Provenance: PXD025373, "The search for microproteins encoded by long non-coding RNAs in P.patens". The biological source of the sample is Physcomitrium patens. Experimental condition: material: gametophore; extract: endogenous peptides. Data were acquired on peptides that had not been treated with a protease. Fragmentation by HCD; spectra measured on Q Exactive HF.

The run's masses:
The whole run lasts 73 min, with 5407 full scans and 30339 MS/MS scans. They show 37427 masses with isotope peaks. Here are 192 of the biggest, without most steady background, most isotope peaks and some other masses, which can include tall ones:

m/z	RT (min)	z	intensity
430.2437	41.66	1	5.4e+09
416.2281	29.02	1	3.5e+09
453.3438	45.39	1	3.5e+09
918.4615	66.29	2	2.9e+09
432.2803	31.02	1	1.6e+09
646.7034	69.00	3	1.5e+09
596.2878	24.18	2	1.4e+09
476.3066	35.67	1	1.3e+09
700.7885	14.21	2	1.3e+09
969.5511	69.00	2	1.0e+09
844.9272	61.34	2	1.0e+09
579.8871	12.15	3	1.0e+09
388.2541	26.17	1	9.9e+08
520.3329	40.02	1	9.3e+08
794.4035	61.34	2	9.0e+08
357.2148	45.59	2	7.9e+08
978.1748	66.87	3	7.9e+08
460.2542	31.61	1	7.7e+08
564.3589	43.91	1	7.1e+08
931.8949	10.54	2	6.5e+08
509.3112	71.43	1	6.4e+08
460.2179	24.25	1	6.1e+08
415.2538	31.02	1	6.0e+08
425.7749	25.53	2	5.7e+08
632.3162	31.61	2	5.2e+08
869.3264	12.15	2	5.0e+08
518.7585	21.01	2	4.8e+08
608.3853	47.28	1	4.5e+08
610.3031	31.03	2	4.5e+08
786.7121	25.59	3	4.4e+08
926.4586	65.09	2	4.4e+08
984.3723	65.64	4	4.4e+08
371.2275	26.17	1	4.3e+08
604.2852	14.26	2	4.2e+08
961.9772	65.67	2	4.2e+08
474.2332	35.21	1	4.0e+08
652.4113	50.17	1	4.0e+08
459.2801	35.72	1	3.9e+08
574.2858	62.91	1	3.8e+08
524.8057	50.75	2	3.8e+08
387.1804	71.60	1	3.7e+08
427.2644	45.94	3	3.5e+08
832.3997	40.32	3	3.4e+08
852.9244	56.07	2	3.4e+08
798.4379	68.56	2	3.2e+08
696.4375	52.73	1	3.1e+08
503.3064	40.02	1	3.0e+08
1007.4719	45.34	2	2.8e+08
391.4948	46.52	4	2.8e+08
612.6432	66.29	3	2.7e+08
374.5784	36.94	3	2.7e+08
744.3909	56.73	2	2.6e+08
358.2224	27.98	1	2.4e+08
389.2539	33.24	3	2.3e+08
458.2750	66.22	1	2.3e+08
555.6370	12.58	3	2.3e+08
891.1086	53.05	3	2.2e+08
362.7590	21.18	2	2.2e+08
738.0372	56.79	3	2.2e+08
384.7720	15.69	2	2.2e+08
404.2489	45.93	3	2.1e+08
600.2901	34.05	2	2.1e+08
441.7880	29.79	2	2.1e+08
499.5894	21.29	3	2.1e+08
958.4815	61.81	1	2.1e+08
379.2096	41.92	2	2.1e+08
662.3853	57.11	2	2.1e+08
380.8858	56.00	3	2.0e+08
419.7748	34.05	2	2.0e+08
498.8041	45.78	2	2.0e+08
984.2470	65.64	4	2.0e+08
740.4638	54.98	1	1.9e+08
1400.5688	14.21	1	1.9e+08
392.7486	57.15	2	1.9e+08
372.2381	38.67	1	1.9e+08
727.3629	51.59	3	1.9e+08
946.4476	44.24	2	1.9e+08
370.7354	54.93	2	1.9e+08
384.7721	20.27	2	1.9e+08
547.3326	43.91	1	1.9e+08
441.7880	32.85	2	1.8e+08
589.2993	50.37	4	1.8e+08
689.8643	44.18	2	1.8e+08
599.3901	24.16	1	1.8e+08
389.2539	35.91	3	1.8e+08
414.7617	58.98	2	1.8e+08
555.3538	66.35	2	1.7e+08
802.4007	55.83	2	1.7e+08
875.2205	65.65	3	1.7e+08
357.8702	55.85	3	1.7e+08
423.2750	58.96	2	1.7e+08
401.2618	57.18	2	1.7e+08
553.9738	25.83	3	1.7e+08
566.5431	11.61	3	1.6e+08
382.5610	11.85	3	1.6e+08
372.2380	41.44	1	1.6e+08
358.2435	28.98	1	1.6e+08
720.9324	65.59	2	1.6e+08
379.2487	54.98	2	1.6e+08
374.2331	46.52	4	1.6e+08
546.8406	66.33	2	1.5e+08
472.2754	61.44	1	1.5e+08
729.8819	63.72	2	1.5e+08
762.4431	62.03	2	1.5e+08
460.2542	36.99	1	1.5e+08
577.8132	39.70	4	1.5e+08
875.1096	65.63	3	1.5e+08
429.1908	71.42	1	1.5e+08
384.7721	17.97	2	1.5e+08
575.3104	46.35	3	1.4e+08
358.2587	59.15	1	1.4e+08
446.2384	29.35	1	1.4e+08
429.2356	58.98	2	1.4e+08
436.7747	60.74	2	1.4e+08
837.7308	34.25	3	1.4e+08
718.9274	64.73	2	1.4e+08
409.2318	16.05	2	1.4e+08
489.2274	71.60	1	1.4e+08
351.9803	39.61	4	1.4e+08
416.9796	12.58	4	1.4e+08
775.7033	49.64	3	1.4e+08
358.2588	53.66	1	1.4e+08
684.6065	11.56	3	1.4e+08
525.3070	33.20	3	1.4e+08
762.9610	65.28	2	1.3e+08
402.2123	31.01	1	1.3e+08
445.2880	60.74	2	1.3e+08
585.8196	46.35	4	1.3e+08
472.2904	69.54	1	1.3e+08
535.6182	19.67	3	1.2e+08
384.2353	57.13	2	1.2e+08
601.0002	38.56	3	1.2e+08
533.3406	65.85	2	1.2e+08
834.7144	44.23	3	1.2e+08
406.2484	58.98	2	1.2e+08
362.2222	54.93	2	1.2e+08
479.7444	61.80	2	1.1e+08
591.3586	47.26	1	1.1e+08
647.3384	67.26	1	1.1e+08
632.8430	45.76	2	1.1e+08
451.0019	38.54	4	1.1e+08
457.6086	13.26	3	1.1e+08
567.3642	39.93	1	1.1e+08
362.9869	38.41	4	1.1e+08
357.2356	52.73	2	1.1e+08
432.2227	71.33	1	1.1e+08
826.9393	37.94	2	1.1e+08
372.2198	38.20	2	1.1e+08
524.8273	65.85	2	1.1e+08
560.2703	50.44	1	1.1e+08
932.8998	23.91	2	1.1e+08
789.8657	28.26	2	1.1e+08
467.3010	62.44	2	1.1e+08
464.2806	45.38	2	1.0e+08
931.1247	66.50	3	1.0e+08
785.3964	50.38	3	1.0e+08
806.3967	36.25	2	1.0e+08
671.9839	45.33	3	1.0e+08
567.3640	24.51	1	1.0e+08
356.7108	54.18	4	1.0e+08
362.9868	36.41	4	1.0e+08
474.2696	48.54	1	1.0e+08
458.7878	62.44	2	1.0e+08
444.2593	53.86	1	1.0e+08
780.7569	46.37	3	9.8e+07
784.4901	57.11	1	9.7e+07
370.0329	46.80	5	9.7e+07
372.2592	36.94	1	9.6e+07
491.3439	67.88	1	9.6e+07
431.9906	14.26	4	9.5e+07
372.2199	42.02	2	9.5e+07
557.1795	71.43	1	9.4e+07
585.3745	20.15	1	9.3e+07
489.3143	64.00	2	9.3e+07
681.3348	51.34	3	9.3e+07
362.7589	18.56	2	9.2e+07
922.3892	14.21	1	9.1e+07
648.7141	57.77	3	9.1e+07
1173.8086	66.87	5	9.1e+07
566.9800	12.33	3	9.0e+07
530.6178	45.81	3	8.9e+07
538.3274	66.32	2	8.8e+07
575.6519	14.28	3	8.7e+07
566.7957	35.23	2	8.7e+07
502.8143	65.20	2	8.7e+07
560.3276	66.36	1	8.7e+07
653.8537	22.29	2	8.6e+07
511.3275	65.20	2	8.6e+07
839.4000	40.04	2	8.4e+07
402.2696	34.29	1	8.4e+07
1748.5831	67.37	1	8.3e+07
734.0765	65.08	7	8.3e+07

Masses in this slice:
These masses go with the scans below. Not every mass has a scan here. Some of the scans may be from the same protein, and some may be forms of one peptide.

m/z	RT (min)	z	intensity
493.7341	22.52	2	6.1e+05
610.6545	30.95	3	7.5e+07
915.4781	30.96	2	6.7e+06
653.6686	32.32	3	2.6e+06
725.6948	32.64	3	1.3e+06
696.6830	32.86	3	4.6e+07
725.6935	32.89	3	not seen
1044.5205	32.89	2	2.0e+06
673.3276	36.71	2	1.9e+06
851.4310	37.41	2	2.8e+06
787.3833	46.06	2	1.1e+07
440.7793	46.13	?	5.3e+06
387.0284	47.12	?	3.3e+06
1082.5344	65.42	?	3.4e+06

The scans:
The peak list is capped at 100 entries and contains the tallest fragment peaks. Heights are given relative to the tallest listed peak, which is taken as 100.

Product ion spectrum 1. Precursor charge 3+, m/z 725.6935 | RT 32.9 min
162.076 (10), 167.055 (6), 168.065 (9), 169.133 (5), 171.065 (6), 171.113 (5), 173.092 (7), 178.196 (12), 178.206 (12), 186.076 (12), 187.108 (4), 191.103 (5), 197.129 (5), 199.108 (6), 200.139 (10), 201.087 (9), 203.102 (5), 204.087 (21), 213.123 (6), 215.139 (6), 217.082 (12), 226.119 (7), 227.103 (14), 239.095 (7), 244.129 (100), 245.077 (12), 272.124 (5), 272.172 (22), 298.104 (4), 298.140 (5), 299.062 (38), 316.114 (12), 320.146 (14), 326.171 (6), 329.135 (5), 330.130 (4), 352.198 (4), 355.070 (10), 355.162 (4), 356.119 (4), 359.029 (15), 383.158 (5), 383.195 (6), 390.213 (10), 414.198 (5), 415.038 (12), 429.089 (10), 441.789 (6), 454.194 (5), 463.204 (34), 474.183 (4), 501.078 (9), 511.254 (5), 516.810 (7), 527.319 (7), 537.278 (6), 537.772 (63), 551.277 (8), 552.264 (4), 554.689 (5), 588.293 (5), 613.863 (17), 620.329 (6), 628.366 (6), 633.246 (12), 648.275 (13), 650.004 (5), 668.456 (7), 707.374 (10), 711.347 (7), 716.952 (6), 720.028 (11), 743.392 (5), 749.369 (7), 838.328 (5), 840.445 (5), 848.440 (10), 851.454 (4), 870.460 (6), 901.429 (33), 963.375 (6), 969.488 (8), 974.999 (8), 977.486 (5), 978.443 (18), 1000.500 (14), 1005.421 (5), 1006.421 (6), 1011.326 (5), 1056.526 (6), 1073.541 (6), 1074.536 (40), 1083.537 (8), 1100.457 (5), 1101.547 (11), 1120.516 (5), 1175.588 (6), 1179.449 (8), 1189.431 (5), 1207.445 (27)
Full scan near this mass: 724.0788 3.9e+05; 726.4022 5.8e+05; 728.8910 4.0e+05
Possible peptides:
* [Acetyl]-ADSSAKIADVTPEVEKKEES (90%)
Marked peaks: y5 = 620.329, y6 = 749.369, y7 = 848.440, y8 = 977.486, y9 = 1074.536, y9^2 = 537.772, y10 = 1175.588, y10^2 = 588.293, y15^2 = 851.454, b3 = 316.114, b5 = 474.183, b9 = 901.429, b10 = 1000.500, b11 = 1101.547, b11^2 = 551.277, y2-H2O = 217.082, y9-H2O = 1056.526, b3-H2O = 298.104, b11-H2O = 1083.537, a2 = 201.087, precursor-NH3^3 = 720.028, PEV internal = 326.171

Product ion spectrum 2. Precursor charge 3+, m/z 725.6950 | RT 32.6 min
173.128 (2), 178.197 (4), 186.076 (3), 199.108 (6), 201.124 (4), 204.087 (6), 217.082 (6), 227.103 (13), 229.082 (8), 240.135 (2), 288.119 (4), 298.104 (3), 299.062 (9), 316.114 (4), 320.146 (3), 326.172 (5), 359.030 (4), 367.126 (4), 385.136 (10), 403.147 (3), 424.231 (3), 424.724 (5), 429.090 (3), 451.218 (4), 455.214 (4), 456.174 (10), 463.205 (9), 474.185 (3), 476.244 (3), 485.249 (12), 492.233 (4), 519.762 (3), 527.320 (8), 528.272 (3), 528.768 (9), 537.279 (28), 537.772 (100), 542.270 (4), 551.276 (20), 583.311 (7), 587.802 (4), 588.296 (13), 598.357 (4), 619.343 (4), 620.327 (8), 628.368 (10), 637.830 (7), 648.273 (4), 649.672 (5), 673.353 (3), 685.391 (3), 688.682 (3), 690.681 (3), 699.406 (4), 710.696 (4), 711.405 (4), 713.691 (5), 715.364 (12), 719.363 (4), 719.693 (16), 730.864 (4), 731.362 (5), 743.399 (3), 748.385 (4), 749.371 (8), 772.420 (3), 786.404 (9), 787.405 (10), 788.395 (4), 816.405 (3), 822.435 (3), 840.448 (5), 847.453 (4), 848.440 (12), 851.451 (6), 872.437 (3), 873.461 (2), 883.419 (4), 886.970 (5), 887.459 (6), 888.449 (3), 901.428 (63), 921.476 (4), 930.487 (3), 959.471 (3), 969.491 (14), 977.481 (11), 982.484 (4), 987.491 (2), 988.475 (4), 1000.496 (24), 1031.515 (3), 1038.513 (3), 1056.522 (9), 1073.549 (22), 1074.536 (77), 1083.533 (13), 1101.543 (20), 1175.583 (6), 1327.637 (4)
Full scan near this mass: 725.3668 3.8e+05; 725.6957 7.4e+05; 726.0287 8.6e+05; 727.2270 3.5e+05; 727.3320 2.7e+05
Same precursor as scan 1 and at about the same time. The peaks in common include that scan's y6, y7, y8, y9, y9^2, y10, y10^2 and y15^2.
Possible peptides:
* [Acetyl]-ADSSAKIADVTPEVEKKEES (99%)
Marked peaks: y4 = 492.233, y5 = 620.327, y6 = 749.371, y7 = 848.440, y7^2 = 424.724, y8 = 977.481, y9 = 1074.536, y9^2 = 537.772, y10 = 1175.583, y10^2 = 588.296, y11^2 = 637.830, y13^2 = 730.864, y14^2 = 787.405, y15^2 = 851.451, y16^2 = 886.970, y17^2 = 930.487, y18^3 = 649.672, y19^2 = 1031.515, b2 = 229.082, b3 = 316.114, b4 = 403.147, b5 = 474.185, b7 = 715.364, b8 = 786.404, b9 = 901.428, b9^2 = 451.218, b10 = 1000.496, b11 = 1101.543, b11^2 = 551.276, b13 = 1327.637, y2-H2O = 217.082, y6-H2O = 731.362, y8-H2O = 959.471, y9-H2O = 1056.522, y9-H2O^2 = 528.768, y17-H2O^2 = 921.476, b3-H2O = 298.104, b4-H2O = 385.136, b5-H2O = 456.174, b9-H2O = 883.419, b10-H2O = 982.484, b11-H2O = 1083.533, b11-H2O^2 = 542.270, a3 = 288.119, a11 = 1073.549, precursor-H2O^3 = 719.693, VT-CO internal = 173.128, TP internal = 199.108, VT internal = 201.124, PE internal = 227.103, PEV internal = 326.172, PEVE internal = 455.214, PEVEK internal = 583.311, PEVEKK internal = 711.405

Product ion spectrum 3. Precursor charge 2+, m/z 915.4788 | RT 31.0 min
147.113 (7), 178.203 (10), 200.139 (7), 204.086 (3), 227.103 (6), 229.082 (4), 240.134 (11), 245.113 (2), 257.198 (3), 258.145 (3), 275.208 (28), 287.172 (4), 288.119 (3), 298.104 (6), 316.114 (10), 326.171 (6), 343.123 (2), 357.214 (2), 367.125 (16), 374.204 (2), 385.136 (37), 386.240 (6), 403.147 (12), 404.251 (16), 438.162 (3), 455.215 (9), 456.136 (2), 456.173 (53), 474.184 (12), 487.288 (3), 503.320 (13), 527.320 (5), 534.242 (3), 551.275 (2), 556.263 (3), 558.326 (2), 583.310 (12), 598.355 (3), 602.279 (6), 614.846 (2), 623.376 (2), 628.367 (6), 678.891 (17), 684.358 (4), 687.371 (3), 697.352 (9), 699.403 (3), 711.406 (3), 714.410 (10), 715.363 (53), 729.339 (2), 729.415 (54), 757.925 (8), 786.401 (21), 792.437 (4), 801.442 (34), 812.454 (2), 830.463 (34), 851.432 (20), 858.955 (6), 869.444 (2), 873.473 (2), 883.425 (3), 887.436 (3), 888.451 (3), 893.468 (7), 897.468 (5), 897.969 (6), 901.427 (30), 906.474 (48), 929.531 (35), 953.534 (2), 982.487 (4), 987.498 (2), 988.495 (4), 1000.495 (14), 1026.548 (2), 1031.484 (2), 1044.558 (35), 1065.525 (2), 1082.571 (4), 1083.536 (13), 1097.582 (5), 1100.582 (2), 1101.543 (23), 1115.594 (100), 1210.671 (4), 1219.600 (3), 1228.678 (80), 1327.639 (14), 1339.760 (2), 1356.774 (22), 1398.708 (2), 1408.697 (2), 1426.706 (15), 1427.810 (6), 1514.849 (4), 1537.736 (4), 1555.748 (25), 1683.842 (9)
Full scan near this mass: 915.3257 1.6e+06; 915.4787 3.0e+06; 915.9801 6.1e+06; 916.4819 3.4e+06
Relative to scan 1, this peptide measures about 345.12 Da lighter. Recurring here: that scan's b3, b5, b9, b10, b11 and b11^2. Moved by the same mass: scan 1's y5 to 275.208 (y2 here), y6 to 404.251 (y3 here), y7 to 503.320 (y4 here), y9 to 729.415 (y6 here), y10 to 830.463 (y7 here).
Possible peptides:
* [Acetyl]-ADSSAKIADVTPEVEKK (99%)
Marked peaks: y1 = 147.113, y2 = 275.208, y3 = 404.251, y4 = 503.320, y6 = 729.415, y7 = 830.463, y8 = 929.531, y9 = 1044.558, y10 = 1115.594, y11 = 1228.678, y11^2 = 614.846, y12 = 1356.774, y12^2 = 678.891, y13 = 1427.810, y13^2 = 714.410, y14 = 1514.849, y14^2 = 757.925, y15^2 = 801.442, y16^2 = 858.955, b2 = 229.082, b3 = 316.114, b4 = 403.147, b5 = 474.184, b6 = 602.279, b7 = 715.363, b8 = 786.401, b9 = 901.427, b10 = 1000.495, b11 = 1101.543, b11^2 = 551.275, b13 = 1327.639, b14 = 1426.706, b15 = 1555.748, b16 = 1683.842, y2-H2O = 257.198, y3-H2O = 386.240, y6-H2O = 711.406, y7-H2O = 812.454, y9-H2O = 1026.548, y10-H2O = 1097.582, y11-H2O = 1210.671, y15-H2O^2 = 792.437, b3-H2O = 298.104, b4-H2O = 385.136, b5-H2O = 456.173, b7-H2O = 697.352, b10-H2O = 982.487, b11-H2O = 1083.536, b14-H2O = 1408.697, b15-H2O = 1537.736, a3 = 288.119, a7 = 687.371, a14 = 1398.708, precursor-H2O^2 = 906.474, AK internal = 200.139, PE internal = 227.103, EK-H2O internal = 240.134, EK internal = 258.145, SAK internal = 287.172, PEV internal = 326.171, VEK internal = 357.214, SSAK internal = 374.204, PEVE internal = 455.215, PEVEK internal = 583.310

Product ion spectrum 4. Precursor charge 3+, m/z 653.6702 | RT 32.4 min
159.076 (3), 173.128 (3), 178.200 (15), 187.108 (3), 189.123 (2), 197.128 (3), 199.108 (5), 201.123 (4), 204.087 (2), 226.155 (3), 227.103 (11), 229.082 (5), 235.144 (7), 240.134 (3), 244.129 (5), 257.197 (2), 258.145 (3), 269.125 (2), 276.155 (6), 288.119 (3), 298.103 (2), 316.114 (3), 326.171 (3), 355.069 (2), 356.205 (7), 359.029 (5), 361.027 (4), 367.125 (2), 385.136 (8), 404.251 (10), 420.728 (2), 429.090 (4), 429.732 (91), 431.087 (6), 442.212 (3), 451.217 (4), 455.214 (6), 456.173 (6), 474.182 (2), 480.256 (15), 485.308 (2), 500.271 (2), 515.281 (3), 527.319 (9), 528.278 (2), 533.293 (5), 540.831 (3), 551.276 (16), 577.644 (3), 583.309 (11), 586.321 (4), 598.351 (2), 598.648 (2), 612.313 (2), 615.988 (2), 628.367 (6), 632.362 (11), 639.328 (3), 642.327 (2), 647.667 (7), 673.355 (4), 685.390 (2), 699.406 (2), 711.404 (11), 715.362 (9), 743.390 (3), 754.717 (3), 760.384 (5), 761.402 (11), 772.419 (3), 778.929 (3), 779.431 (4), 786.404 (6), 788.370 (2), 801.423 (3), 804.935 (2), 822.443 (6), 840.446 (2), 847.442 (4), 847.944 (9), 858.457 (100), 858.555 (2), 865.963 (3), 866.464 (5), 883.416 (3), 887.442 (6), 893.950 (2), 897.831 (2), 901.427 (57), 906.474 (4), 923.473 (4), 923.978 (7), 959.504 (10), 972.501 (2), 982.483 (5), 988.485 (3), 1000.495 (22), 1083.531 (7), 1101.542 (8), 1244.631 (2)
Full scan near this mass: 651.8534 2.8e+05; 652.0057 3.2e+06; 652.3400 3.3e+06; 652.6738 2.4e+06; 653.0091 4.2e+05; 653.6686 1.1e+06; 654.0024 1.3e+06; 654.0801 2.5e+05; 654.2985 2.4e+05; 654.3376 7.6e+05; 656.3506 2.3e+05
Against scan 3, the neutral mass is about 129.05 Da heavier. Shared peaks include that scan's b3, b5, b7, b8, b9, b10, b11 and b11^2. Moved by the same mass: scan 3's y1 to 276.155 (y2 here), y2 to 404.251 (y3 here), y3 to 533.293 (y4 here), y4 to 632.362 (y5 here), y6 to 858.457 (y7 here).
Possible peptides:
* [Acetyl]-ADSSAKIADVTPEVEKKE (99%)
Marked peaks: y2 = 276.155, y3 = 404.251, y4 = 533.293, y5 = 632.362, y6 = 761.402, y7 = 858.457, y7^2 = 429.732, y8 = 959.504, y8^2 = 480.256, y11 = 1244.631, y14^2 = 778.929, y15^2 = 822.443, y16^2 = 865.963, y16^3 = 577.644, y17^2 = 923.473, y17^3 = 615.988, b2 = 229.082, b3 = 316.114, b5 = 474.182, b7 = 715.362, b8 = 786.404, b9 = 901.427, b9^2 = 451.217, b10 = 1000.495, b11 = 1101.542, b11^2 = 551.276, b17^2 = 906.474, y2-H2O = 258.145, y4-H2O = 515.281, y6-H2O = 743.390, y7-H2O = 840.446, y7-H2O^2 = 420.728, b3-H2O = 298.103, b4-H2O = 385.136, b5-H2O = 456.173, b9-H2O = 883.416, b9-H2O^2 = 442.212, b10-H2O = 982.483, b11-H2O = 1083.531, a3 = 288.119, a10 = 972.501, precursor-H2O^3 = 647.667, SA internal = 159.076, VT-CO internal = 173.128, TP internal = 199.108, VT internal = 201.123, PE internal = 227.103, KK internal = 257.197, PEV internal = 326.171, PEVE internal = 455.214, VEKK internal = 485.308, PEVEK internal = 583.309, PEVEKK internal = 711.404, y14^2+i = 779.431, y16^2+i = 866.464, y17^2+i = 923.978

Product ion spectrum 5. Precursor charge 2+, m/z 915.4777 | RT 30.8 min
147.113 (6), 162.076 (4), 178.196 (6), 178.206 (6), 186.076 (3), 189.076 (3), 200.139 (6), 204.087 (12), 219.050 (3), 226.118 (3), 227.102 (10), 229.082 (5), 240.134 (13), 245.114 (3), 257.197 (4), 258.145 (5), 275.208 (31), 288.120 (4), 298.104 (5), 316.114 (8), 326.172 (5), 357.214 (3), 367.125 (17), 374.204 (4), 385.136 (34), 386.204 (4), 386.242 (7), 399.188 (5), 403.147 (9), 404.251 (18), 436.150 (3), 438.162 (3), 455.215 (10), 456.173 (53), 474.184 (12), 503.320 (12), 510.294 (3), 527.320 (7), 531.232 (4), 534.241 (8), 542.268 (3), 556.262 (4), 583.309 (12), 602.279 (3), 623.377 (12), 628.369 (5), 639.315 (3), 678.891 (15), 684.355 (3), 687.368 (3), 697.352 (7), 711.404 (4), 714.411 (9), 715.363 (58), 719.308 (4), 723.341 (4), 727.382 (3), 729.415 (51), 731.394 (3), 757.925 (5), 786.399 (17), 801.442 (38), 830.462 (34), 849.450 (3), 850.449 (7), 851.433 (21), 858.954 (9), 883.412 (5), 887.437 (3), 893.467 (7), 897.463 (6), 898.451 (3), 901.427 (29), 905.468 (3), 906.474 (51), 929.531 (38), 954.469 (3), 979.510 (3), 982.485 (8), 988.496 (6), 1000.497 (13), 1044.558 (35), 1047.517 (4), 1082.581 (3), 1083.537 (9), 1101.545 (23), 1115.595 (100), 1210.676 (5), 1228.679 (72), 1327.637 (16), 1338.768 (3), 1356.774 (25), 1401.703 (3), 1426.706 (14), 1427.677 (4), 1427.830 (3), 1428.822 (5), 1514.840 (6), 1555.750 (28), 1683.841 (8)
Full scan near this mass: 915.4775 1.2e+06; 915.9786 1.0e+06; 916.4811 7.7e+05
Same precursor as scan 3 and at about the same time. Recurring here: scan 3's y11, y12, y12^2, y13^2, y14, y14^2, y15^2 and y16^2.
Possible peptides:
* [Acetyl]-ADSSAKIADVTPEVEKK (99%)
Marked peaks: y1 = 147.113, y2 = 275.208, y3 = 404.251, y4 = 503.320, y6 = 729.415, y7 = 830.462, y8 = 929.531, y9 = 1044.558, y10 = 1115.595, y11 = 1228.679, y12 = 1356.774, y12^2 = 678.891, y13^2 = 714.411, y14 = 1514.840, y14^2 = 757.925, y15^2 = 801.442, y16^2 = 858.954, b2 = 229.082, b3 = 316.114, b4 = 403.147, b5 = 474.184, b6 = 602.279, b7 = 715.363, b8 = 786.399, b9 = 901.427, b10 = 1000.497, b11 = 1101.545, b13 = 1327.637, b14 = 1426.706, b15 = 1555.750, b16 = 1683.841, y2-H2O = 257.197, y3-H2O = 386.242, y6-H2O = 711.404, y11-H2O = 1210.676, y12-H2O = 1338.768, y16-NH3^2 = 850.449, b3-H2O = 298.104, b4-H2O = 385.136, b5-H2O = 456.173, b7-H2O = 697.352, b9-H2O = 883.412, b10-H2O = 982.485, b11-H2O = 1083.537, b11-H2O^2 = 542.268, a3 = 288.120, a7 = 687.368, precursor-H2O^2 = 906.474, AK internal = 200.139, PE internal = 227.102, EK-H2O internal = 240.134, EK internal = 258.145, PEV internal = 326.172, VEK internal = 357.214, SSAK internal = 374.204, PEVE internal = 455.215, PEVEK internal = 583.309

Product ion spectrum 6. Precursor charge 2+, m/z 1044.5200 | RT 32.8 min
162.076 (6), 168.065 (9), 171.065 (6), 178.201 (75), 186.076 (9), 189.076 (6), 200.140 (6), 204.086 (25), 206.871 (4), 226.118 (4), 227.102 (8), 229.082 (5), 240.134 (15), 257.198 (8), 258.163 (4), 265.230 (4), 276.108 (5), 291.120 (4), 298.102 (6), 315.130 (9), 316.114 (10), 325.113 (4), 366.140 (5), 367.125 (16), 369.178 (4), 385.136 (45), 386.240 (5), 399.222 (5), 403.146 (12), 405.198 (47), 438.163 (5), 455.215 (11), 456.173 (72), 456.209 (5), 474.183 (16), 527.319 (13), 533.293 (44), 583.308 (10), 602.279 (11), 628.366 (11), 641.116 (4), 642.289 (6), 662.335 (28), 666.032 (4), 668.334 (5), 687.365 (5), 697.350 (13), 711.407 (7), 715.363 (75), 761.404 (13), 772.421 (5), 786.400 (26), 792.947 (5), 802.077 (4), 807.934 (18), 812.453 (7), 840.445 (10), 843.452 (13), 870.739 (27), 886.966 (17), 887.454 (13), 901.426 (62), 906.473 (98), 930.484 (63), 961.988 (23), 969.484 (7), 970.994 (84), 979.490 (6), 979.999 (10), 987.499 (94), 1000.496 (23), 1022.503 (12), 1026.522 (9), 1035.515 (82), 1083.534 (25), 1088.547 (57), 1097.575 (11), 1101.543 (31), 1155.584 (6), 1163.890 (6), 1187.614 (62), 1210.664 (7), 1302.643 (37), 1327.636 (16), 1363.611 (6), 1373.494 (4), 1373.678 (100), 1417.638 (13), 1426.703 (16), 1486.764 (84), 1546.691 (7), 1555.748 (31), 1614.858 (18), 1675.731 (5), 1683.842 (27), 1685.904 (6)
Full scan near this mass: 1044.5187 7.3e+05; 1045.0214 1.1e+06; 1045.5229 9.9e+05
Against scan 1, the neutral mass is about 87.03 Da lighter. The peaks in common include that scan's b3, b5, b9, b10 and b11. Shifted by that mass: scan 1's y5 to 533.293 (y4 here), y6 to 662.335 (y5 here), y7 to 761.404 (y6 here), y9 to 987.499 (y8 here), y10 to 1088.547 (y9 here).
Possible peptides:
* [Acetyl]-ADSSAKIADVTPEVEKKEE (99%)
Marked peaks: y3 = 405.198, y4 = 533.293, y5 = 662.335, y6 = 761.404, y8 = 987.499, y9 = 1088.547, y10 = 1187.614, y11 = 1302.643, y12 = 1373.678, y13 = 1486.764, y14 = 1614.858, y14^2 = 807.934, y15 = 1685.904, y15^2 = 843.452, y16^2 = 886.966, y17^2 = 930.484, b2 = 229.082, b3 = 316.114, b4 = 403.146, b5 = 474.183, b6 = 602.279, b7 = 715.363, b8 = 786.400, b9 = 901.426, b10 = 1000.496, b11 = 1101.543, b13 = 1327.636, b14 = 1426.703, b15 = 1555.748, b16 = 1683.842, b17^2 = 906.473, b18^2 = 970.994, y8-H2O = 969.484, y18-NH3^2 = 979.490, b3-H2O = 298.102, b4-H2O = 385.136, b5-H2O = 456.173, b7-H2O = 697.350, b11-H2O = 1083.534, b18-H2O^2 = 961.988, a7 = 687.365, precursor-H2O^2 = 1035.515, AK internal = 200.140, PE internal = 227.102, KK internal = 257.198, EKK internal = 386.240, IADV internal = 399.222, PEVE internal = 455.215, PEVEK internal = 583.308, PEVEKK internal = 711.407, y18-NH3^2+i = 979.999

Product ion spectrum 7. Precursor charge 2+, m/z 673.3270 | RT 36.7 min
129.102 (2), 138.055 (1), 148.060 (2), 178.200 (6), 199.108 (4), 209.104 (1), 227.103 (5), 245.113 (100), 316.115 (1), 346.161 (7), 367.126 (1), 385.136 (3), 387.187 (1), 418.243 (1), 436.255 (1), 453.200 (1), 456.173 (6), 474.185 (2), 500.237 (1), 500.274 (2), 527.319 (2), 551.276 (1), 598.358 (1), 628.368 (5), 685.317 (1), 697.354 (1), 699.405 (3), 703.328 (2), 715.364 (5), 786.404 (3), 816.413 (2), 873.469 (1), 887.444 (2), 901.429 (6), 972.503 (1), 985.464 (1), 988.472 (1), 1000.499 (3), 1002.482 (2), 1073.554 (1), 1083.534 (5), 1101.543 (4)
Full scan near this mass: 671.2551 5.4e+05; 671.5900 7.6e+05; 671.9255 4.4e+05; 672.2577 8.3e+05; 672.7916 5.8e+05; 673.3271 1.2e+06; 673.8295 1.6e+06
Against scan 5, this peptide measures about 484.30 Da lighter. Recurring here: that scan's b3, b5, b7, b8, b9, b10 and b11. Shifted by that mass: that scan's y6 to 245.113 (y2 here), y7 to 346.161 (y3 here).
Possible peptides:
* [Acetyl]-ADSSAKIADVTPE (99%)
Marked peaks: y1 = 148.060, y2 = 245.113, y3 = 346.161, b3 = 316.115, b5 = 474.185, b7 = 715.364, b8 = 786.404, b9 = 901.429, b10 = 1000.499, b11 = 1101.543, b11^2 = 551.276, y2-H2O = 227.103, b4-H2O = 385.136, b5-H2O = 456.173, b7-H2O = 697.354, b11-H2O = 1083.534, a10 = 972.503, a11 = 1073.554, TP internal = 199.108, ADVT internal = 387.187

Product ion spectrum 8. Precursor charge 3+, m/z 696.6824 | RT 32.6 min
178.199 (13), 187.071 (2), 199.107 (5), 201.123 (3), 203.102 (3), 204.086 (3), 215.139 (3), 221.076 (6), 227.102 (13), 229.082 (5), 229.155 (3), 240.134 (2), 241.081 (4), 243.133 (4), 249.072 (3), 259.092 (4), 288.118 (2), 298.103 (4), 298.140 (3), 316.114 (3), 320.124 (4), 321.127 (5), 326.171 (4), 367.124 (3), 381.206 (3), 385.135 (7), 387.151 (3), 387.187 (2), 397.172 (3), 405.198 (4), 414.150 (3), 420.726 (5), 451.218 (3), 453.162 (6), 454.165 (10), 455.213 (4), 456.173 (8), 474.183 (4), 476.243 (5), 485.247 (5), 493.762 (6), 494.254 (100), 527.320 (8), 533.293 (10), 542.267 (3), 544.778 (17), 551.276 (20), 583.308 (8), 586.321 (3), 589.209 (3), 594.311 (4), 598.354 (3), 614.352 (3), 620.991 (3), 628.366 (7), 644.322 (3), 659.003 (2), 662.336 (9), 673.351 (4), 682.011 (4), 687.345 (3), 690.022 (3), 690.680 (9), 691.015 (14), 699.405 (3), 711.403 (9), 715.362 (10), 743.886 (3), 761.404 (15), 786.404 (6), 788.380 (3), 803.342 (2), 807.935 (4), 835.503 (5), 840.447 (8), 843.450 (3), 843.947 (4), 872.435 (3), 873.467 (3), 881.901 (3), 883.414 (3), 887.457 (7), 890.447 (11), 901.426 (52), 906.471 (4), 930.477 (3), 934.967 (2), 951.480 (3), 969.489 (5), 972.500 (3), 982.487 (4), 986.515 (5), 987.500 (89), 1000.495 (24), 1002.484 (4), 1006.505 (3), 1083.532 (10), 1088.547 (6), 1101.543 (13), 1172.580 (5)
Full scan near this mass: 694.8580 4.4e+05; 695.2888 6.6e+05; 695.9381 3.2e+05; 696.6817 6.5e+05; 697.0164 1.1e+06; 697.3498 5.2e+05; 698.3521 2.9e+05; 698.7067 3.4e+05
The same neutral mass as scan 6, in a different charge state and at about the same time. The peaks in common include scan 6's y4, y5, y6, y8, y9, y14^2, y15^2 and y17^2.
Possible peptides:
* [Acetyl]-ADSSAKIADVTPEVEKKEE (99%)
Marked peaks: y3 = 405.198, y3^2 = 203.102, y4 = 533.293, y5 = 662.336, y6 = 761.404, y6^2 = 381.206, y7 = 890.447, y8 = 987.500, y8^2 = 494.254, y9 = 1088.547, y9^2 = 544.778, y10^2 = 594.311, y12^2 = 687.345, y13^2 = 743.886, y14^2 = 807.935, y15^2 = 843.450, y17^2 = 930.477, y18^3 = 659.003, b2 = 229.082, b3 = 316.114, b5 = 474.183, b7 = 715.362, b8 = 786.404, b9 = 901.426, b9^2 = 451.218, b10 = 1000.495, b11 = 1101.543, b11^2 = 551.276, b17^2 = 906.471, y2-H2O = 259.092, y3-H2O = 387.187, y5-H2O = 644.322, y7-H2O = 872.435, y8-H2O = 969.489, y8-H2O^2 = 485.247, b3-H2O = 298.103, b4-H2O = 385.135, b5-H2O = 456.173, b9-H2O = 883.414, b10-H2O = 982.487, b11-H2O = 1083.532, b11-H2O^2 = 542.267, a3 = 288.118, a10 = 972.500, precursor-H2O^3 = 690.680, AD internal = 187.071, TP internal = 199.107, VT internal = 201.123, PE internal = 227.102, PEV internal = 326.171, PEVE internal = 455.213, PEVEK internal = 583.308, PEVEKK internal = 711.403, precursor-H2O^3+i = 691.015, y15^2+i = 843.947

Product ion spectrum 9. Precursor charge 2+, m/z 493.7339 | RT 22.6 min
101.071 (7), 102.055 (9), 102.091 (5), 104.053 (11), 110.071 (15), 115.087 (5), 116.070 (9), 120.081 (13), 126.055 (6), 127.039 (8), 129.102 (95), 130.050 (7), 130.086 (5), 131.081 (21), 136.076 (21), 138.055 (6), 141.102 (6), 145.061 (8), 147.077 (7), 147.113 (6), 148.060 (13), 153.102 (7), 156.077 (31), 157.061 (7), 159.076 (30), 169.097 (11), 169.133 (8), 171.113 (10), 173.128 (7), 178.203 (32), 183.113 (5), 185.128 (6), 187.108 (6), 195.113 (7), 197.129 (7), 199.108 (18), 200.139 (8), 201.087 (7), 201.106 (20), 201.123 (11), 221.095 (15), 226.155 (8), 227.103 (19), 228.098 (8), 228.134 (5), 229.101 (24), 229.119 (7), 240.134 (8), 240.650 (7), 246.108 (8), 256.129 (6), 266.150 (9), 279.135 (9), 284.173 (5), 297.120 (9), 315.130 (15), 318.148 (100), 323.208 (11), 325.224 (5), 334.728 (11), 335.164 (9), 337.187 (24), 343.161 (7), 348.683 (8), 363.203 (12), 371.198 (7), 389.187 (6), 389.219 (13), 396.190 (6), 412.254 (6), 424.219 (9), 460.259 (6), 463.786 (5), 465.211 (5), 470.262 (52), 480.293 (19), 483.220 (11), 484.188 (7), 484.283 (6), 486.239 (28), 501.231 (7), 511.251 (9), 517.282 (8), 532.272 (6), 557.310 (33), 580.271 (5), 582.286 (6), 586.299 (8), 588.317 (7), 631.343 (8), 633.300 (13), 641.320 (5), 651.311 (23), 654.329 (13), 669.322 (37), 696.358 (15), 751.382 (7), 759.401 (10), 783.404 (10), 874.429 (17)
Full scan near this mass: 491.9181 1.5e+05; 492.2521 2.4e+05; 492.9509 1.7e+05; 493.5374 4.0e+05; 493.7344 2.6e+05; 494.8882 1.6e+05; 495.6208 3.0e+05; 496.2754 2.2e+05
Possible peptides:
* SASSPAPAPMA (99%)
Marked peaks: y2 = 221.095, y3 = 318.148, y4 = 389.187, y5 = 486.239, y7 = 654.329, b2 = 159.076, b3 = 246.108, b6 = 501.231, b8 = 669.322, b3-H2O = 228.098, b4-H2O = 315.130, b6-H2O = 483.220, b7-H2O = 580.271, b8-H2O = 651.311, a2 = 131.081, APA internal = 240.134, SPA internal = 256.129, PAP internal = 266.150, PAPA internal = 337.187, ASSP internal = 343.161, Imm-M = 104.053

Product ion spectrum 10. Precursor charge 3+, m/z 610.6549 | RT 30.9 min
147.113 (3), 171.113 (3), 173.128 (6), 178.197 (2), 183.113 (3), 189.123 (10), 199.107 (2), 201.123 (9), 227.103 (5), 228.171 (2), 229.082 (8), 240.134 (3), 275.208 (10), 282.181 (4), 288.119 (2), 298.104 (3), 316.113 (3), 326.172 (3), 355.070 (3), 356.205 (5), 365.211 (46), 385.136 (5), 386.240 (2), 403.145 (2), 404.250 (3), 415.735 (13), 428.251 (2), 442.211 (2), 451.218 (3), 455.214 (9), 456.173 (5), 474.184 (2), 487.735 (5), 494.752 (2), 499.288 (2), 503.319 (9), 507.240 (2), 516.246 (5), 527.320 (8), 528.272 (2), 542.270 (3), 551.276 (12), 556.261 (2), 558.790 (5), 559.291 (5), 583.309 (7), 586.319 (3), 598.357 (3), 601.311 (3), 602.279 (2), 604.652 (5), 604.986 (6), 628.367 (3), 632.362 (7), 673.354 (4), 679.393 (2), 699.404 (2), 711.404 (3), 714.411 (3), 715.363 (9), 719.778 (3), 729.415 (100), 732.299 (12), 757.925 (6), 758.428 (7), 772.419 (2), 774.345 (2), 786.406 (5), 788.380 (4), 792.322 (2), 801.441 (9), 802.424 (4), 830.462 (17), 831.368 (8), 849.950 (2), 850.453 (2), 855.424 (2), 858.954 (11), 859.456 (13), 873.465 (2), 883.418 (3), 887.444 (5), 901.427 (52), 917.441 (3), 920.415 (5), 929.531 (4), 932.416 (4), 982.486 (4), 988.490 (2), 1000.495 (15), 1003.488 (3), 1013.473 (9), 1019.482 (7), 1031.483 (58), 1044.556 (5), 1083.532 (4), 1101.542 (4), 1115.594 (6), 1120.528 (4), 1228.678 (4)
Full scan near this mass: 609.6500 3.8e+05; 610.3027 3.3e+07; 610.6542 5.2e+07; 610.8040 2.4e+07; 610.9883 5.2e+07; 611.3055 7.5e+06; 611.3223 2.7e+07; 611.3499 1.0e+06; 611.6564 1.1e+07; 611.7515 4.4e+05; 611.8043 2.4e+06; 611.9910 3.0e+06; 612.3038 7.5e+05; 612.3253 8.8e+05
The same neutral mass as scan 3, in a different charge state and at about the same time. Shared peaks include that scan's y8, y9, y10, y11, y13^2, y14^2, y15^2 and y16^2.
Possible peptides:
* [Acetyl]-ADSSAKIADVTPEVEKK (99%)
Marked peaks: y1 = 147.113, y2 = 275.208, y3 = 404.250, y4 = 503.319, y5 = 632.362, y6 = 729.415, y6^2 = 365.211, y7 = 830.462, y7^2 = 415.735, y8 = 929.531, y9 = 1044.556, y10 = 1115.594, y11 = 1228.678, y13^2 = 714.411, y14^2 = 757.925, y15^2 = 801.441, y16^2 = 858.954, b2 = 229.082, b3 = 316.113, b4 = 403.145, b5 = 474.184, b6 = 602.279, b7 = 715.363, b8 = 786.406, b9 = 901.427, b9^2 = 451.218, b10 = 1000.495, b11 = 1101.542, b11^2 = 551.276, y3-H2O = 386.240, y6-H2O = 711.404, y6-H2O^2 = 356.205, y16-H2O^2 = 849.950, b3-H2O = 298.104, b4-H2O = 385.136, b5-H2O = 456.173, b9-H2O = 883.418, b9-H2O^2 = 442.211, b10-H2O = 982.486, b11-H2O = 1083.532, b11-H2O^2 = 542.270, a3 = 288.119, precursor-H2O^3 = 604.652, TP-CO internal = 171.113, TP internal = 199.107, PE internal = 227.103, PEV internal = 326.172, KIAD internal = 428.251, PEVE internal = 455.214, PEVEK internal = 583.309, precursor-H2O^3+i = 604.986, y14^2+i = 758.428, y16-H2O^2+i = 850.453, y16^2+i = 859.456
Likely interfering peptide: VTVKMGADDGGLG (2+), giving y2 = 189.123, b2 = 201.123, y9 = 792.322, b9 = 917.441, y10 = 920.415, y11 = 1019.482, b11 = 1031.483, y12 = 1120.528

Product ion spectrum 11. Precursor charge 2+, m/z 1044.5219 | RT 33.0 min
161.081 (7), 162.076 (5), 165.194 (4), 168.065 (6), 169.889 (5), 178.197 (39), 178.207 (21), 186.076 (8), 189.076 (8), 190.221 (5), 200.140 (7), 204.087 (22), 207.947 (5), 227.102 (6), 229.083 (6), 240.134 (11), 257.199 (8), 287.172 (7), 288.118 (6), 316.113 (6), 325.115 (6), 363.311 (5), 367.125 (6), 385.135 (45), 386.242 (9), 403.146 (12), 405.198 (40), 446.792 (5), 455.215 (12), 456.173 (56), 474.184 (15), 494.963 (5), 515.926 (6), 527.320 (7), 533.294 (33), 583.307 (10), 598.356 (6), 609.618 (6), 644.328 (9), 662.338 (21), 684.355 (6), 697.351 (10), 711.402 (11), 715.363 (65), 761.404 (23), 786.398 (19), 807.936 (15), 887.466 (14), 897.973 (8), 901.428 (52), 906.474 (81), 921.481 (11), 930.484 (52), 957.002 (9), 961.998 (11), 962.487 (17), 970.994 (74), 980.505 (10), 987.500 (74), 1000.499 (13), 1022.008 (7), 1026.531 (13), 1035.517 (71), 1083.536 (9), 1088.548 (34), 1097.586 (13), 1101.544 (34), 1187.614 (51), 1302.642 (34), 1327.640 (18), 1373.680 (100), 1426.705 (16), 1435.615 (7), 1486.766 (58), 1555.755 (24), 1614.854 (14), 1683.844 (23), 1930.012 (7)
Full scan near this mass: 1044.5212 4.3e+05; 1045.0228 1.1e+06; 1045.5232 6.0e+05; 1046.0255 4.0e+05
The same precursor as scan 6 and at about the same time. The peaks in common include that scan's y9, y10, y11, y12, y13, y14, y14^2 and y17^2.
Possible peptides:
* [Acetyl]-ADSSAKIADVTPEVEKKEE (99%)
Marked peaks: y3 = 405.198, y4 = 533.294, y5 = 662.338, y6 = 761.404, y8 = 987.500, y9 = 1088.548, y10 = 1187.614, y11 = 1302.642, y12 = 1373.680, y13 = 1486.766, y14 = 1614.854, y14^2 = 807.936, y17^2 = 930.484, b2 = 229.083, b3 = 316.113, b4 = 403.146, b5 = 474.184, b7 = 715.363, b8 = 786.398, b9 = 901.428, b10 = 1000.499, b11 = 1101.544, b13 = 1327.640, b14 = 1426.705, b15 = 1555.755, b16 = 1683.844, b17^2 = 906.474, b18^2 = 970.994, y5-H2O = 644.328, y17-H2O^2 = 921.481, b4-H2O = 385.135, b5-H2O = 456.173, b7-H2O = 697.351, b11-H2O = 1083.536, b18-H2O^2 = 961.998, b18-NH3^2 = 962.487, a3 = 288.118, precursor-H2O^2 = 1035.517, AK internal = 200.140, PE internal = 227.102, KK internal = 257.199, SAK internal = 287.172, EKK internal = 386.242, PEVE internal = 455.215, PEVEK internal = 583.307, PEVEKK internal = 711.402

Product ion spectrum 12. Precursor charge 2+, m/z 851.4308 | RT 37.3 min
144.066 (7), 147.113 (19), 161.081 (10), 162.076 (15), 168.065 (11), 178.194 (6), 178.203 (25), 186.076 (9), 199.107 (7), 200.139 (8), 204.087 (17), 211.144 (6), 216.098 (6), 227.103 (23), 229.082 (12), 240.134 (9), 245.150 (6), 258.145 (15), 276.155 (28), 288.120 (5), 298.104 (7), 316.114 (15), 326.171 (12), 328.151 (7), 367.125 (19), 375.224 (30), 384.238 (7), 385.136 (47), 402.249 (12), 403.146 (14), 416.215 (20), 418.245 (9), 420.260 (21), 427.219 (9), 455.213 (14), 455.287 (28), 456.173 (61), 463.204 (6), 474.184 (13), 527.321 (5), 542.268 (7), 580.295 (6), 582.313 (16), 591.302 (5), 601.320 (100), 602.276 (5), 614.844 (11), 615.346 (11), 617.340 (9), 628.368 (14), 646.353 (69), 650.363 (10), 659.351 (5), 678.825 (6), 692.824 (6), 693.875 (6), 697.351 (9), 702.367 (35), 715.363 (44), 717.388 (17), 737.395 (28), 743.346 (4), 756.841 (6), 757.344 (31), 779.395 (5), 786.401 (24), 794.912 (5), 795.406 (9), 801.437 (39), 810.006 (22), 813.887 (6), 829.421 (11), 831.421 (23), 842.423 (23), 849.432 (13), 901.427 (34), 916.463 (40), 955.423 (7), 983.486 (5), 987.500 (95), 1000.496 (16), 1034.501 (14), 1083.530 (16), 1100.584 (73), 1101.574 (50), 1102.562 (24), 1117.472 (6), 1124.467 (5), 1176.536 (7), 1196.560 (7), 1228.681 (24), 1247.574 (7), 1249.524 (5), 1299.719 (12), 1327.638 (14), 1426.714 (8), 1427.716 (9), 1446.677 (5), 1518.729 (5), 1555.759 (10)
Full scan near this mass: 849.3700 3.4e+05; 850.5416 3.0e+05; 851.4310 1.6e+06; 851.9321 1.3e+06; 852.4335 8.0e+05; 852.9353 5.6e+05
Relative to scan 5, the neutral mass is about 128.09 Da lighter. Shared peaks include that scan's b7, b8, b9, b10, b13, b14, b15 and y1. Moved by the same mass: that scan's y3 to 276.155 (y2 here), y4 to 375.224 (y3 here), y6 to 601.320 (y5 here), y7 to 702.367 (y6 here), y8 to 801.437 (y7 here).
Possible peptides:
* [Acetyl]-ADSSAKIADVTPEVEK (99%)
Marked peaks: y1 = 147.113, y2 = 276.155, y3 = 375.224, y5 = 601.320, y6 = 702.367, y7 = 801.437, y8 = 916.463, y9 = 987.500, y10 = 1100.584, y11 = 1228.681, y11^2 = 614.844, y12 = 1299.719, y12^2 = 650.363, y13^2 = 693.875, y14^2 = 737.395, y15^2 = 794.912, b2 = 229.082, b3 = 316.114, b4 = 403.146, b5 = 474.184, b6 = 602.276, b7 = 715.363, b8 = 786.401, b9 = 901.427, b10 = 1000.496, b13 = 1327.638, b14 = 1426.714, b15 = 1555.759, y2-H2O = 258.145, b3-H2O = 298.104, b4-H2O = 385.136, b5-H2O = 456.173, b7-H2O = 697.351, b11-H2O = 1083.530, b11-H2O^2 = 542.268, a3 = 288.120, precursor-H2O^2 = 842.423, TP internal = 199.107, AK internal = 200.139, PE internal = 227.103, PEV internal = 326.171, TPE internal = 328.151, VTPE internal = 427.219, PEVE internal = 455.213, y11^2+i = 615.346, y15^2+i = 795.406, b14+i = 1427.716

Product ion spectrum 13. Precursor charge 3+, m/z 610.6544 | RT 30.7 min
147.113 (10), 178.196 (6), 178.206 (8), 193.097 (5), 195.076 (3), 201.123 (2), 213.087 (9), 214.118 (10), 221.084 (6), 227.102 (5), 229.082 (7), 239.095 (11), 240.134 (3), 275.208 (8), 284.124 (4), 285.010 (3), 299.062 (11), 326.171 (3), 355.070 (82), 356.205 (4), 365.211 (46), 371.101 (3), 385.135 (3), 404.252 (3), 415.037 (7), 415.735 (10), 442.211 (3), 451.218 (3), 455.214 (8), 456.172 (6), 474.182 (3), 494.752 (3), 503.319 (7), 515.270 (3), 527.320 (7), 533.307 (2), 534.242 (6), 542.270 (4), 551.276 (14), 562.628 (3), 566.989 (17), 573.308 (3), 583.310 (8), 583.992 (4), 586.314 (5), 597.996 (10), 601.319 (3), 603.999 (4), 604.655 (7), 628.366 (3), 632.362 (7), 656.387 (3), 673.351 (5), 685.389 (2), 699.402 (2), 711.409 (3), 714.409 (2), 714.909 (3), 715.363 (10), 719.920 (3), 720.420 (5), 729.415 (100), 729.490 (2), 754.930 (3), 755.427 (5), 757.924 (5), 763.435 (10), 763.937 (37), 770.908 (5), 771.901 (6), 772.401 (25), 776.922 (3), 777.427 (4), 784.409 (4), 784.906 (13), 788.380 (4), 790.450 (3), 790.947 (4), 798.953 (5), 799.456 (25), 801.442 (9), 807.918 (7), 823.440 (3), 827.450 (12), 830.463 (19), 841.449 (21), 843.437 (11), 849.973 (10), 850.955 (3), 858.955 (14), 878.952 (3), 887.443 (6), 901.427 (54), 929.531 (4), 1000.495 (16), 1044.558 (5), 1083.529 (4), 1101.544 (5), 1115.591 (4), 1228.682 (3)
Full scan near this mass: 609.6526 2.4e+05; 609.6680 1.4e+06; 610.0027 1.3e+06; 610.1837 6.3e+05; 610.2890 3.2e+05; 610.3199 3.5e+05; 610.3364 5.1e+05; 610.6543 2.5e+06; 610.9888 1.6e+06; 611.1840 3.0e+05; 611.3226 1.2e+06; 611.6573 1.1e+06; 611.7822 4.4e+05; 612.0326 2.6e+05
Same neutral mass as scan 5, at another charge and at about the same time. Shared peaks include scan 5's y8, y9, y10, y11, y13^2, y14^2, y15^2 and y16^2.
Possible peptides:
* [Acetyl]-ADSSAKIADVTPEVEKK (99%)
Marked peaks: y1 = 147.113, y2 = 275.208, y3 = 404.252, y4 = 503.319, y5 = 632.362, y6 = 729.415, y6^2 = 365.211, y7 = 830.463, y7^2 = 415.735, y8 = 929.531, y9 = 1044.558, y10 = 1115.591, y11 = 1228.682, y13^2 = 714.409, y14^2 = 757.924, y15^2 = 801.442, y16^2 = 858.955, b2 = 229.082, b5 = 474.182, b7 = 715.363, b9 = 901.427, b9^2 = 451.218, b10 = 1000.495, b11 = 1101.544, b11^2 = 551.276, y6-H2O = 711.409, y6-H2O^2 = 356.205, b4-H2O = 385.135, b5-H2O = 456.172, b9-H2O^2 = 442.211, b11-H2O = 1083.529, b11-H2O^2 = 542.270, precursor-H2O^3 = 604.655, VT internal = 201.123, PE internal = 227.102, PEV internal = 326.171, PEVE internal = 455.214, PEVEK internal = 583.310, y13^2+i = 714.909

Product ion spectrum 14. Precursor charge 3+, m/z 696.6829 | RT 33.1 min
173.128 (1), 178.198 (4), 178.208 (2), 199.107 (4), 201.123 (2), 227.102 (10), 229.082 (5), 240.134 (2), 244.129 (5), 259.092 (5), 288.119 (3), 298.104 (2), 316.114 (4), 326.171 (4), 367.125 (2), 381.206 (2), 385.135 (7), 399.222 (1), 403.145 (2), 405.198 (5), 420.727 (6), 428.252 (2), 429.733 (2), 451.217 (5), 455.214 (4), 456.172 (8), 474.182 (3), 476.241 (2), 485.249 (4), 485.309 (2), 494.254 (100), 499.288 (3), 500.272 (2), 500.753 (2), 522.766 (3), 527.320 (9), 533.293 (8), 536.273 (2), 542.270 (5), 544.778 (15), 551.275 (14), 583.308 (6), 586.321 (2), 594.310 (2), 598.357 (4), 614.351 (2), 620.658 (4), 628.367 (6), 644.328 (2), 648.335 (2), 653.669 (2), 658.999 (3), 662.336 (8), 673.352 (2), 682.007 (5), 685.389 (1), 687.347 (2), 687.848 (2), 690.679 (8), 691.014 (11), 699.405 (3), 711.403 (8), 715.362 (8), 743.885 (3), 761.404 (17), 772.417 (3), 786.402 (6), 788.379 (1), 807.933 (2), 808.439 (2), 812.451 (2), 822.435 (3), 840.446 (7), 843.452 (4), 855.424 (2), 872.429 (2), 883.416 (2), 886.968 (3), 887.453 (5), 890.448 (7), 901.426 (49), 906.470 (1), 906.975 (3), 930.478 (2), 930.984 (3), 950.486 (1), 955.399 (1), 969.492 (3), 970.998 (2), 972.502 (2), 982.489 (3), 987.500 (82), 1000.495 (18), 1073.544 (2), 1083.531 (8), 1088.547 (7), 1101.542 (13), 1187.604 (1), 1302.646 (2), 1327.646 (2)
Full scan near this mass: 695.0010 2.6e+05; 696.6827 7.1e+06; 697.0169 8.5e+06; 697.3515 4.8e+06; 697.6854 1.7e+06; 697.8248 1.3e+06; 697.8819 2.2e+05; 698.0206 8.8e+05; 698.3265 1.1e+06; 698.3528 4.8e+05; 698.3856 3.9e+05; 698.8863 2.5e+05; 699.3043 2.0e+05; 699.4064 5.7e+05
The same neutral mass as scan 6, at another charge and at about the same time. Shared peaks include scan 6's y6, y8, y9, y11, y14^2, y15^2, y16^2 and y17^2.
Possible peptides:
* [Acetyl]-ADSSAKIADVTPEVEKKEE (99%)
Marked peaks: y3 = 405.198, y4 = 533.293, y5 = 662.336, y6 = 761.404, y6^2 = 381.206, y7 = 890.448, y8 = 987.500, y8^2 = 494.254, y9 = 1088.547, y9^2 = 544.778, y10^2 = 594.310, y11 = 1302.646, y12^2 = 687.347, y13^2 = 743.885, y14^2 = 807.933, y15^2 = 843.452, y16^2 = 886.968, y17^2 = 930.478, y17^3 = 620.658, y18^3 = 658.999, b2 = 229.082, b3 = 316.114, b4 = 403.145, b5 = 474.182, b7 = 715.362, b8 = 786.402, b9 = 901.426, b9^2 = 451.217, b10 = 1000.495, b10^2 = 500.753, b11 = 1101.542, b11^2 = 551.275, b13 = 1327.646, b17^2 = 906.470, b18^2 = 970.998, y2-H2O = 259.092, y5-H2O = 644.328, y7-H2O = 872.429, y8-H2O = 969.492, y8-H2O^2 = 485.249, b3-H2O = 298.104, b4-H2O = 385.135, b5-H2O = 456.172, b9-H2O = 883.416, b10-H2O = 982.489, b11-H2O = 1083.531, b11-H2O^2 = 542.270, a3 = 288.119, a10 = 972.502, a11 = 1073.544, precursor-H2O^3 = 690.679, precursor-NH3^3 = 691.014, VT-CO internal = 173.128, TP internal = 199.107, VT internal = 201.123, PE internal = 227.102, PEV internal = 326.171, IADV internal = 399.222, KIAD internal = 428.252, PEVE internal = 455.214, VEKK internal = 485.309, PEVEK internal = 583.308, PEVEKK internal = 711.403, y12^2+i = 687.848, y14^2+i = 808.439, y17^2+i = 930.984

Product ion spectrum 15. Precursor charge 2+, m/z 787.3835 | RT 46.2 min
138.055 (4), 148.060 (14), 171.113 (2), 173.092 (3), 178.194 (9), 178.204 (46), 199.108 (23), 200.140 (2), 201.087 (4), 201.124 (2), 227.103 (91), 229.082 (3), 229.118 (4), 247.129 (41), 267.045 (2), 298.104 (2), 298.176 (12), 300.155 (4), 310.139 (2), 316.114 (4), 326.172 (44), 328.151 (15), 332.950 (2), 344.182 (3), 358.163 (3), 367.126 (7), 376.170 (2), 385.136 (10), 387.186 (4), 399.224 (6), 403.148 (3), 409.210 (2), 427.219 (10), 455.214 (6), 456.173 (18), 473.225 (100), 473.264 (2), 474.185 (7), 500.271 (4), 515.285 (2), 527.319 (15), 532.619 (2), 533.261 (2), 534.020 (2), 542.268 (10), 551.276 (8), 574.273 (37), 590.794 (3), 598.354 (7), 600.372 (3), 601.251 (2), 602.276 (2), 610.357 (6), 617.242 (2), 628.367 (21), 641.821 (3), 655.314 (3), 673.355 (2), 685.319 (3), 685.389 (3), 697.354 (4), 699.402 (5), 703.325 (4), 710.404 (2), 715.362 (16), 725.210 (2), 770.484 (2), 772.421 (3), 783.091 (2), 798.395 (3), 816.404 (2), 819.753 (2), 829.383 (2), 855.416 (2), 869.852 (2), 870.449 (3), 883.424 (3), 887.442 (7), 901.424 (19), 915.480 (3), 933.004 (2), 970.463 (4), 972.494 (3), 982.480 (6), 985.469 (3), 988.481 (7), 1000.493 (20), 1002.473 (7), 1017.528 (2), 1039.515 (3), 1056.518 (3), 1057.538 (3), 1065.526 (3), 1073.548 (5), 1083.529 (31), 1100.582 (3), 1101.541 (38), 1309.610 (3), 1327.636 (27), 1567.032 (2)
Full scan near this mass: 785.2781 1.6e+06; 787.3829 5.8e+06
Against scan 12, the neutral mass is about 128.09 Da lighter. Shared peaks include that scan's b3, b4, b5, b6, b7, b9, b10 and b13. Shifted by that mass: scan 12's y2 to 148.060 (y1 here), y3 to 247.129 (y2 here), y5 to 473.225 (y4 here), y6 to 574.273 (y5 here), y10 to 972.494 (y9 here).
Possible peptides:
* [Acetyl]-ADSSAKIADVTPEVE (99%)
Marked peaks: y1 = 148.060, y2 = 247.129, y3 = 376.170, y4 = 473.225, y5 = 574.273, y9 = 972.494, y10 = 1100.582, y13^2 = 673.355, b2 = 229.082, b3 = 316.114, b4 = 403.148, b5 = 474.185, b6 = 602.276, b7 = 715.362, b9 = 901.424, b10 = 1000.493, b11 = 1101.541, b11^2 = 551.276, b13 = 1327.636, y2-H2O = 229.118, y3-H2O = 358.163, y4-H2O = 455.214, b3-H2O = 298.104, b4-H2O = 385.136, b5-H2O = 456.173, b7-H2O = 697.354, b9-H2O = 883.424, b10-H2O = 982.480, b11-H2O = 1083.529, b11-H2O^2 = 542.268, b12-H2O^2 = 590.794, b13-H2O^2 = 655.314, a2 = 201.087, a11 = 1073.548, TP-CO internal = 171.113, TP internal = 199.108, AK internal = 200.140, VT internal = 201.124, PE internal = 227.103, VTP internal = 298.176, IAD internal = 300.155, TPE-H2O internal = 310.139, PEV internal = 326.172, TPE internal = 328.151, ADVT internal = 387.186, IADV internal = 399.224, VTPE internal = 427.219

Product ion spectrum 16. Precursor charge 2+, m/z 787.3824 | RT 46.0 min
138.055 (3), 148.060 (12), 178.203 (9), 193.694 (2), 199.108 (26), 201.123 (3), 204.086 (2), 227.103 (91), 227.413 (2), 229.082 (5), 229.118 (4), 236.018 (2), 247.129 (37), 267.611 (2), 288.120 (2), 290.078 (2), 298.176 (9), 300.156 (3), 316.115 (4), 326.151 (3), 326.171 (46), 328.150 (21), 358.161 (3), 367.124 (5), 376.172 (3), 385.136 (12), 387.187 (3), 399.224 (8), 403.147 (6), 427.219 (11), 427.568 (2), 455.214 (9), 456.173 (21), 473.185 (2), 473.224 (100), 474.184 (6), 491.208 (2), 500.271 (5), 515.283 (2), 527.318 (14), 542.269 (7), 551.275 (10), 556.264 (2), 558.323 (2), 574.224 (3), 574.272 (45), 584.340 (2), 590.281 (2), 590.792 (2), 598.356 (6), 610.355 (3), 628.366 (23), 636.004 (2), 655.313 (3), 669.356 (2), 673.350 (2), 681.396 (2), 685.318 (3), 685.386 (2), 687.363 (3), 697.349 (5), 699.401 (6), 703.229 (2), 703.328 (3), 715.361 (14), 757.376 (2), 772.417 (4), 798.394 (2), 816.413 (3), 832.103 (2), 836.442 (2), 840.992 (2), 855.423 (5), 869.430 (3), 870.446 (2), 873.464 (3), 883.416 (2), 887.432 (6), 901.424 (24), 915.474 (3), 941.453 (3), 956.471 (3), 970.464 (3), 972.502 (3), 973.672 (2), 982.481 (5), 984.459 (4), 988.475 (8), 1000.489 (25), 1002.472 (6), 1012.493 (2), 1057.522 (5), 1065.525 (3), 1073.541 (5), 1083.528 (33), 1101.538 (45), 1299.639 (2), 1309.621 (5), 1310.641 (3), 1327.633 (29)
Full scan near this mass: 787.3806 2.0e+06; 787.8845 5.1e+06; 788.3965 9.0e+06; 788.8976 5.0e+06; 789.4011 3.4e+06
The same precursor as scan 15 and at about the same time. Shared peaks include scan 15's b11, b11^2, b13, y1, y2, y3, y4 and y5.
Possible peptides:
* [Acetyl]-ADSSAKIADVTPEVE (99%)
Marked peaks: y1 = 148.060, y2 = 247.129, y3 = 376.172, y4 = 473.224, y5 = 574.272, b2 = 229.082, b3 = 316.115, b4 = 403.147, b5 = 474.184, b7 = 715.361, b9 = 901.424, b10 = 1000.489, b11 = 1101.538, b11^2 = 551.275, b13 = 1327.633, y2-H2O = 229.118, y3-H2O = 358.161, y4-H2O = 455.214, y5-H2O = 556.264, b4-H2O = 385.136, b5-H2O = 456.173, b7-H2O = 697.349, b9-H2O = 883.416, b10-H2O = 982.481, b11-H2O = 1083.528, b11-H2O^2 = 542.269, b12-H2O^2 = 590.792, b13-H2O = 1309.621, b13-H2O^2 = 655.313, a3 = 288.120, a7 = 687.363, a10 = 972.502, a11 = 1073.541, a13 = 1299.639, TP internal = 199.108, VT internal = 201.123, PE internal = 227.103, VTP internal = 298.176, IAD internal = 300.156, PEV internal = 326.171, TPE internal = 328.150, ADVT internal = 387.187, IADV internal = 399.224, VTPE internal = 427.219

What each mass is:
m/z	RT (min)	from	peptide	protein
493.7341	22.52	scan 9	SASSPAPAPMA	Uncharacterized protein (A9SVQ5)
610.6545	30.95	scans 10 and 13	[Acetyl]-ADSSAKIADVTPEVEKK	Uncharacterized protein (A9SVQ5)
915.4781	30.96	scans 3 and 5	[Acetyl]-ADSSAKIADVTPEVEKK	Uncharacterized protein (A9SVQ5)
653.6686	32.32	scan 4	[Acetyl]-ADSSAKIADVTPEVEKKE	Uncharacterized protein (A9SVQ5)
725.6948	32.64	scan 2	[Acetyl]-ADSSAKIADVTPEVEKKEES	Uncharacterized protein (A9SVQ5)
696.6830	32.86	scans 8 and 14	[Acetyl]-ADSSAKIADVTPEVEKKEE	Uncharacterized protein (A9SVQ5)
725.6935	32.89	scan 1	[Acetyl]-ADSSAKIADVTPEVEKKEES	Uncharacterized protein (A9SVQ5)
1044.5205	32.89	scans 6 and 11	[Acetyl]-ADSSAKIADVTPEVEKKEE	Uncharacterized protein (A9SVQ5)
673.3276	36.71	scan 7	[Acetyl]-ADSSAKIADVTPE	Uncharacterized protein (A9SVQ5)
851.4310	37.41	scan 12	[Acetyl]-ADSSAKIADVTPEVEK	Uncharacterized protein (A9SVQ5)
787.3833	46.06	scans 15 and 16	[Acetyl]-ADSSAKIADVTPEVE	Uncharacterized protein (A9SVQ5)
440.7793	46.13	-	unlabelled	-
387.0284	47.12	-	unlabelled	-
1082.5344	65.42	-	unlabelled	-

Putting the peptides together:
- Scans 1, 2, 3, 4, 5, 6, 7, 8, 9, 10, 11, 12, 13, 14, 15 and 16: 8 peptides of Uncharacterized protein (LOC112275815, A9SVQ5). These scans cover residues 2-21 and 27-37 of its 365 residues.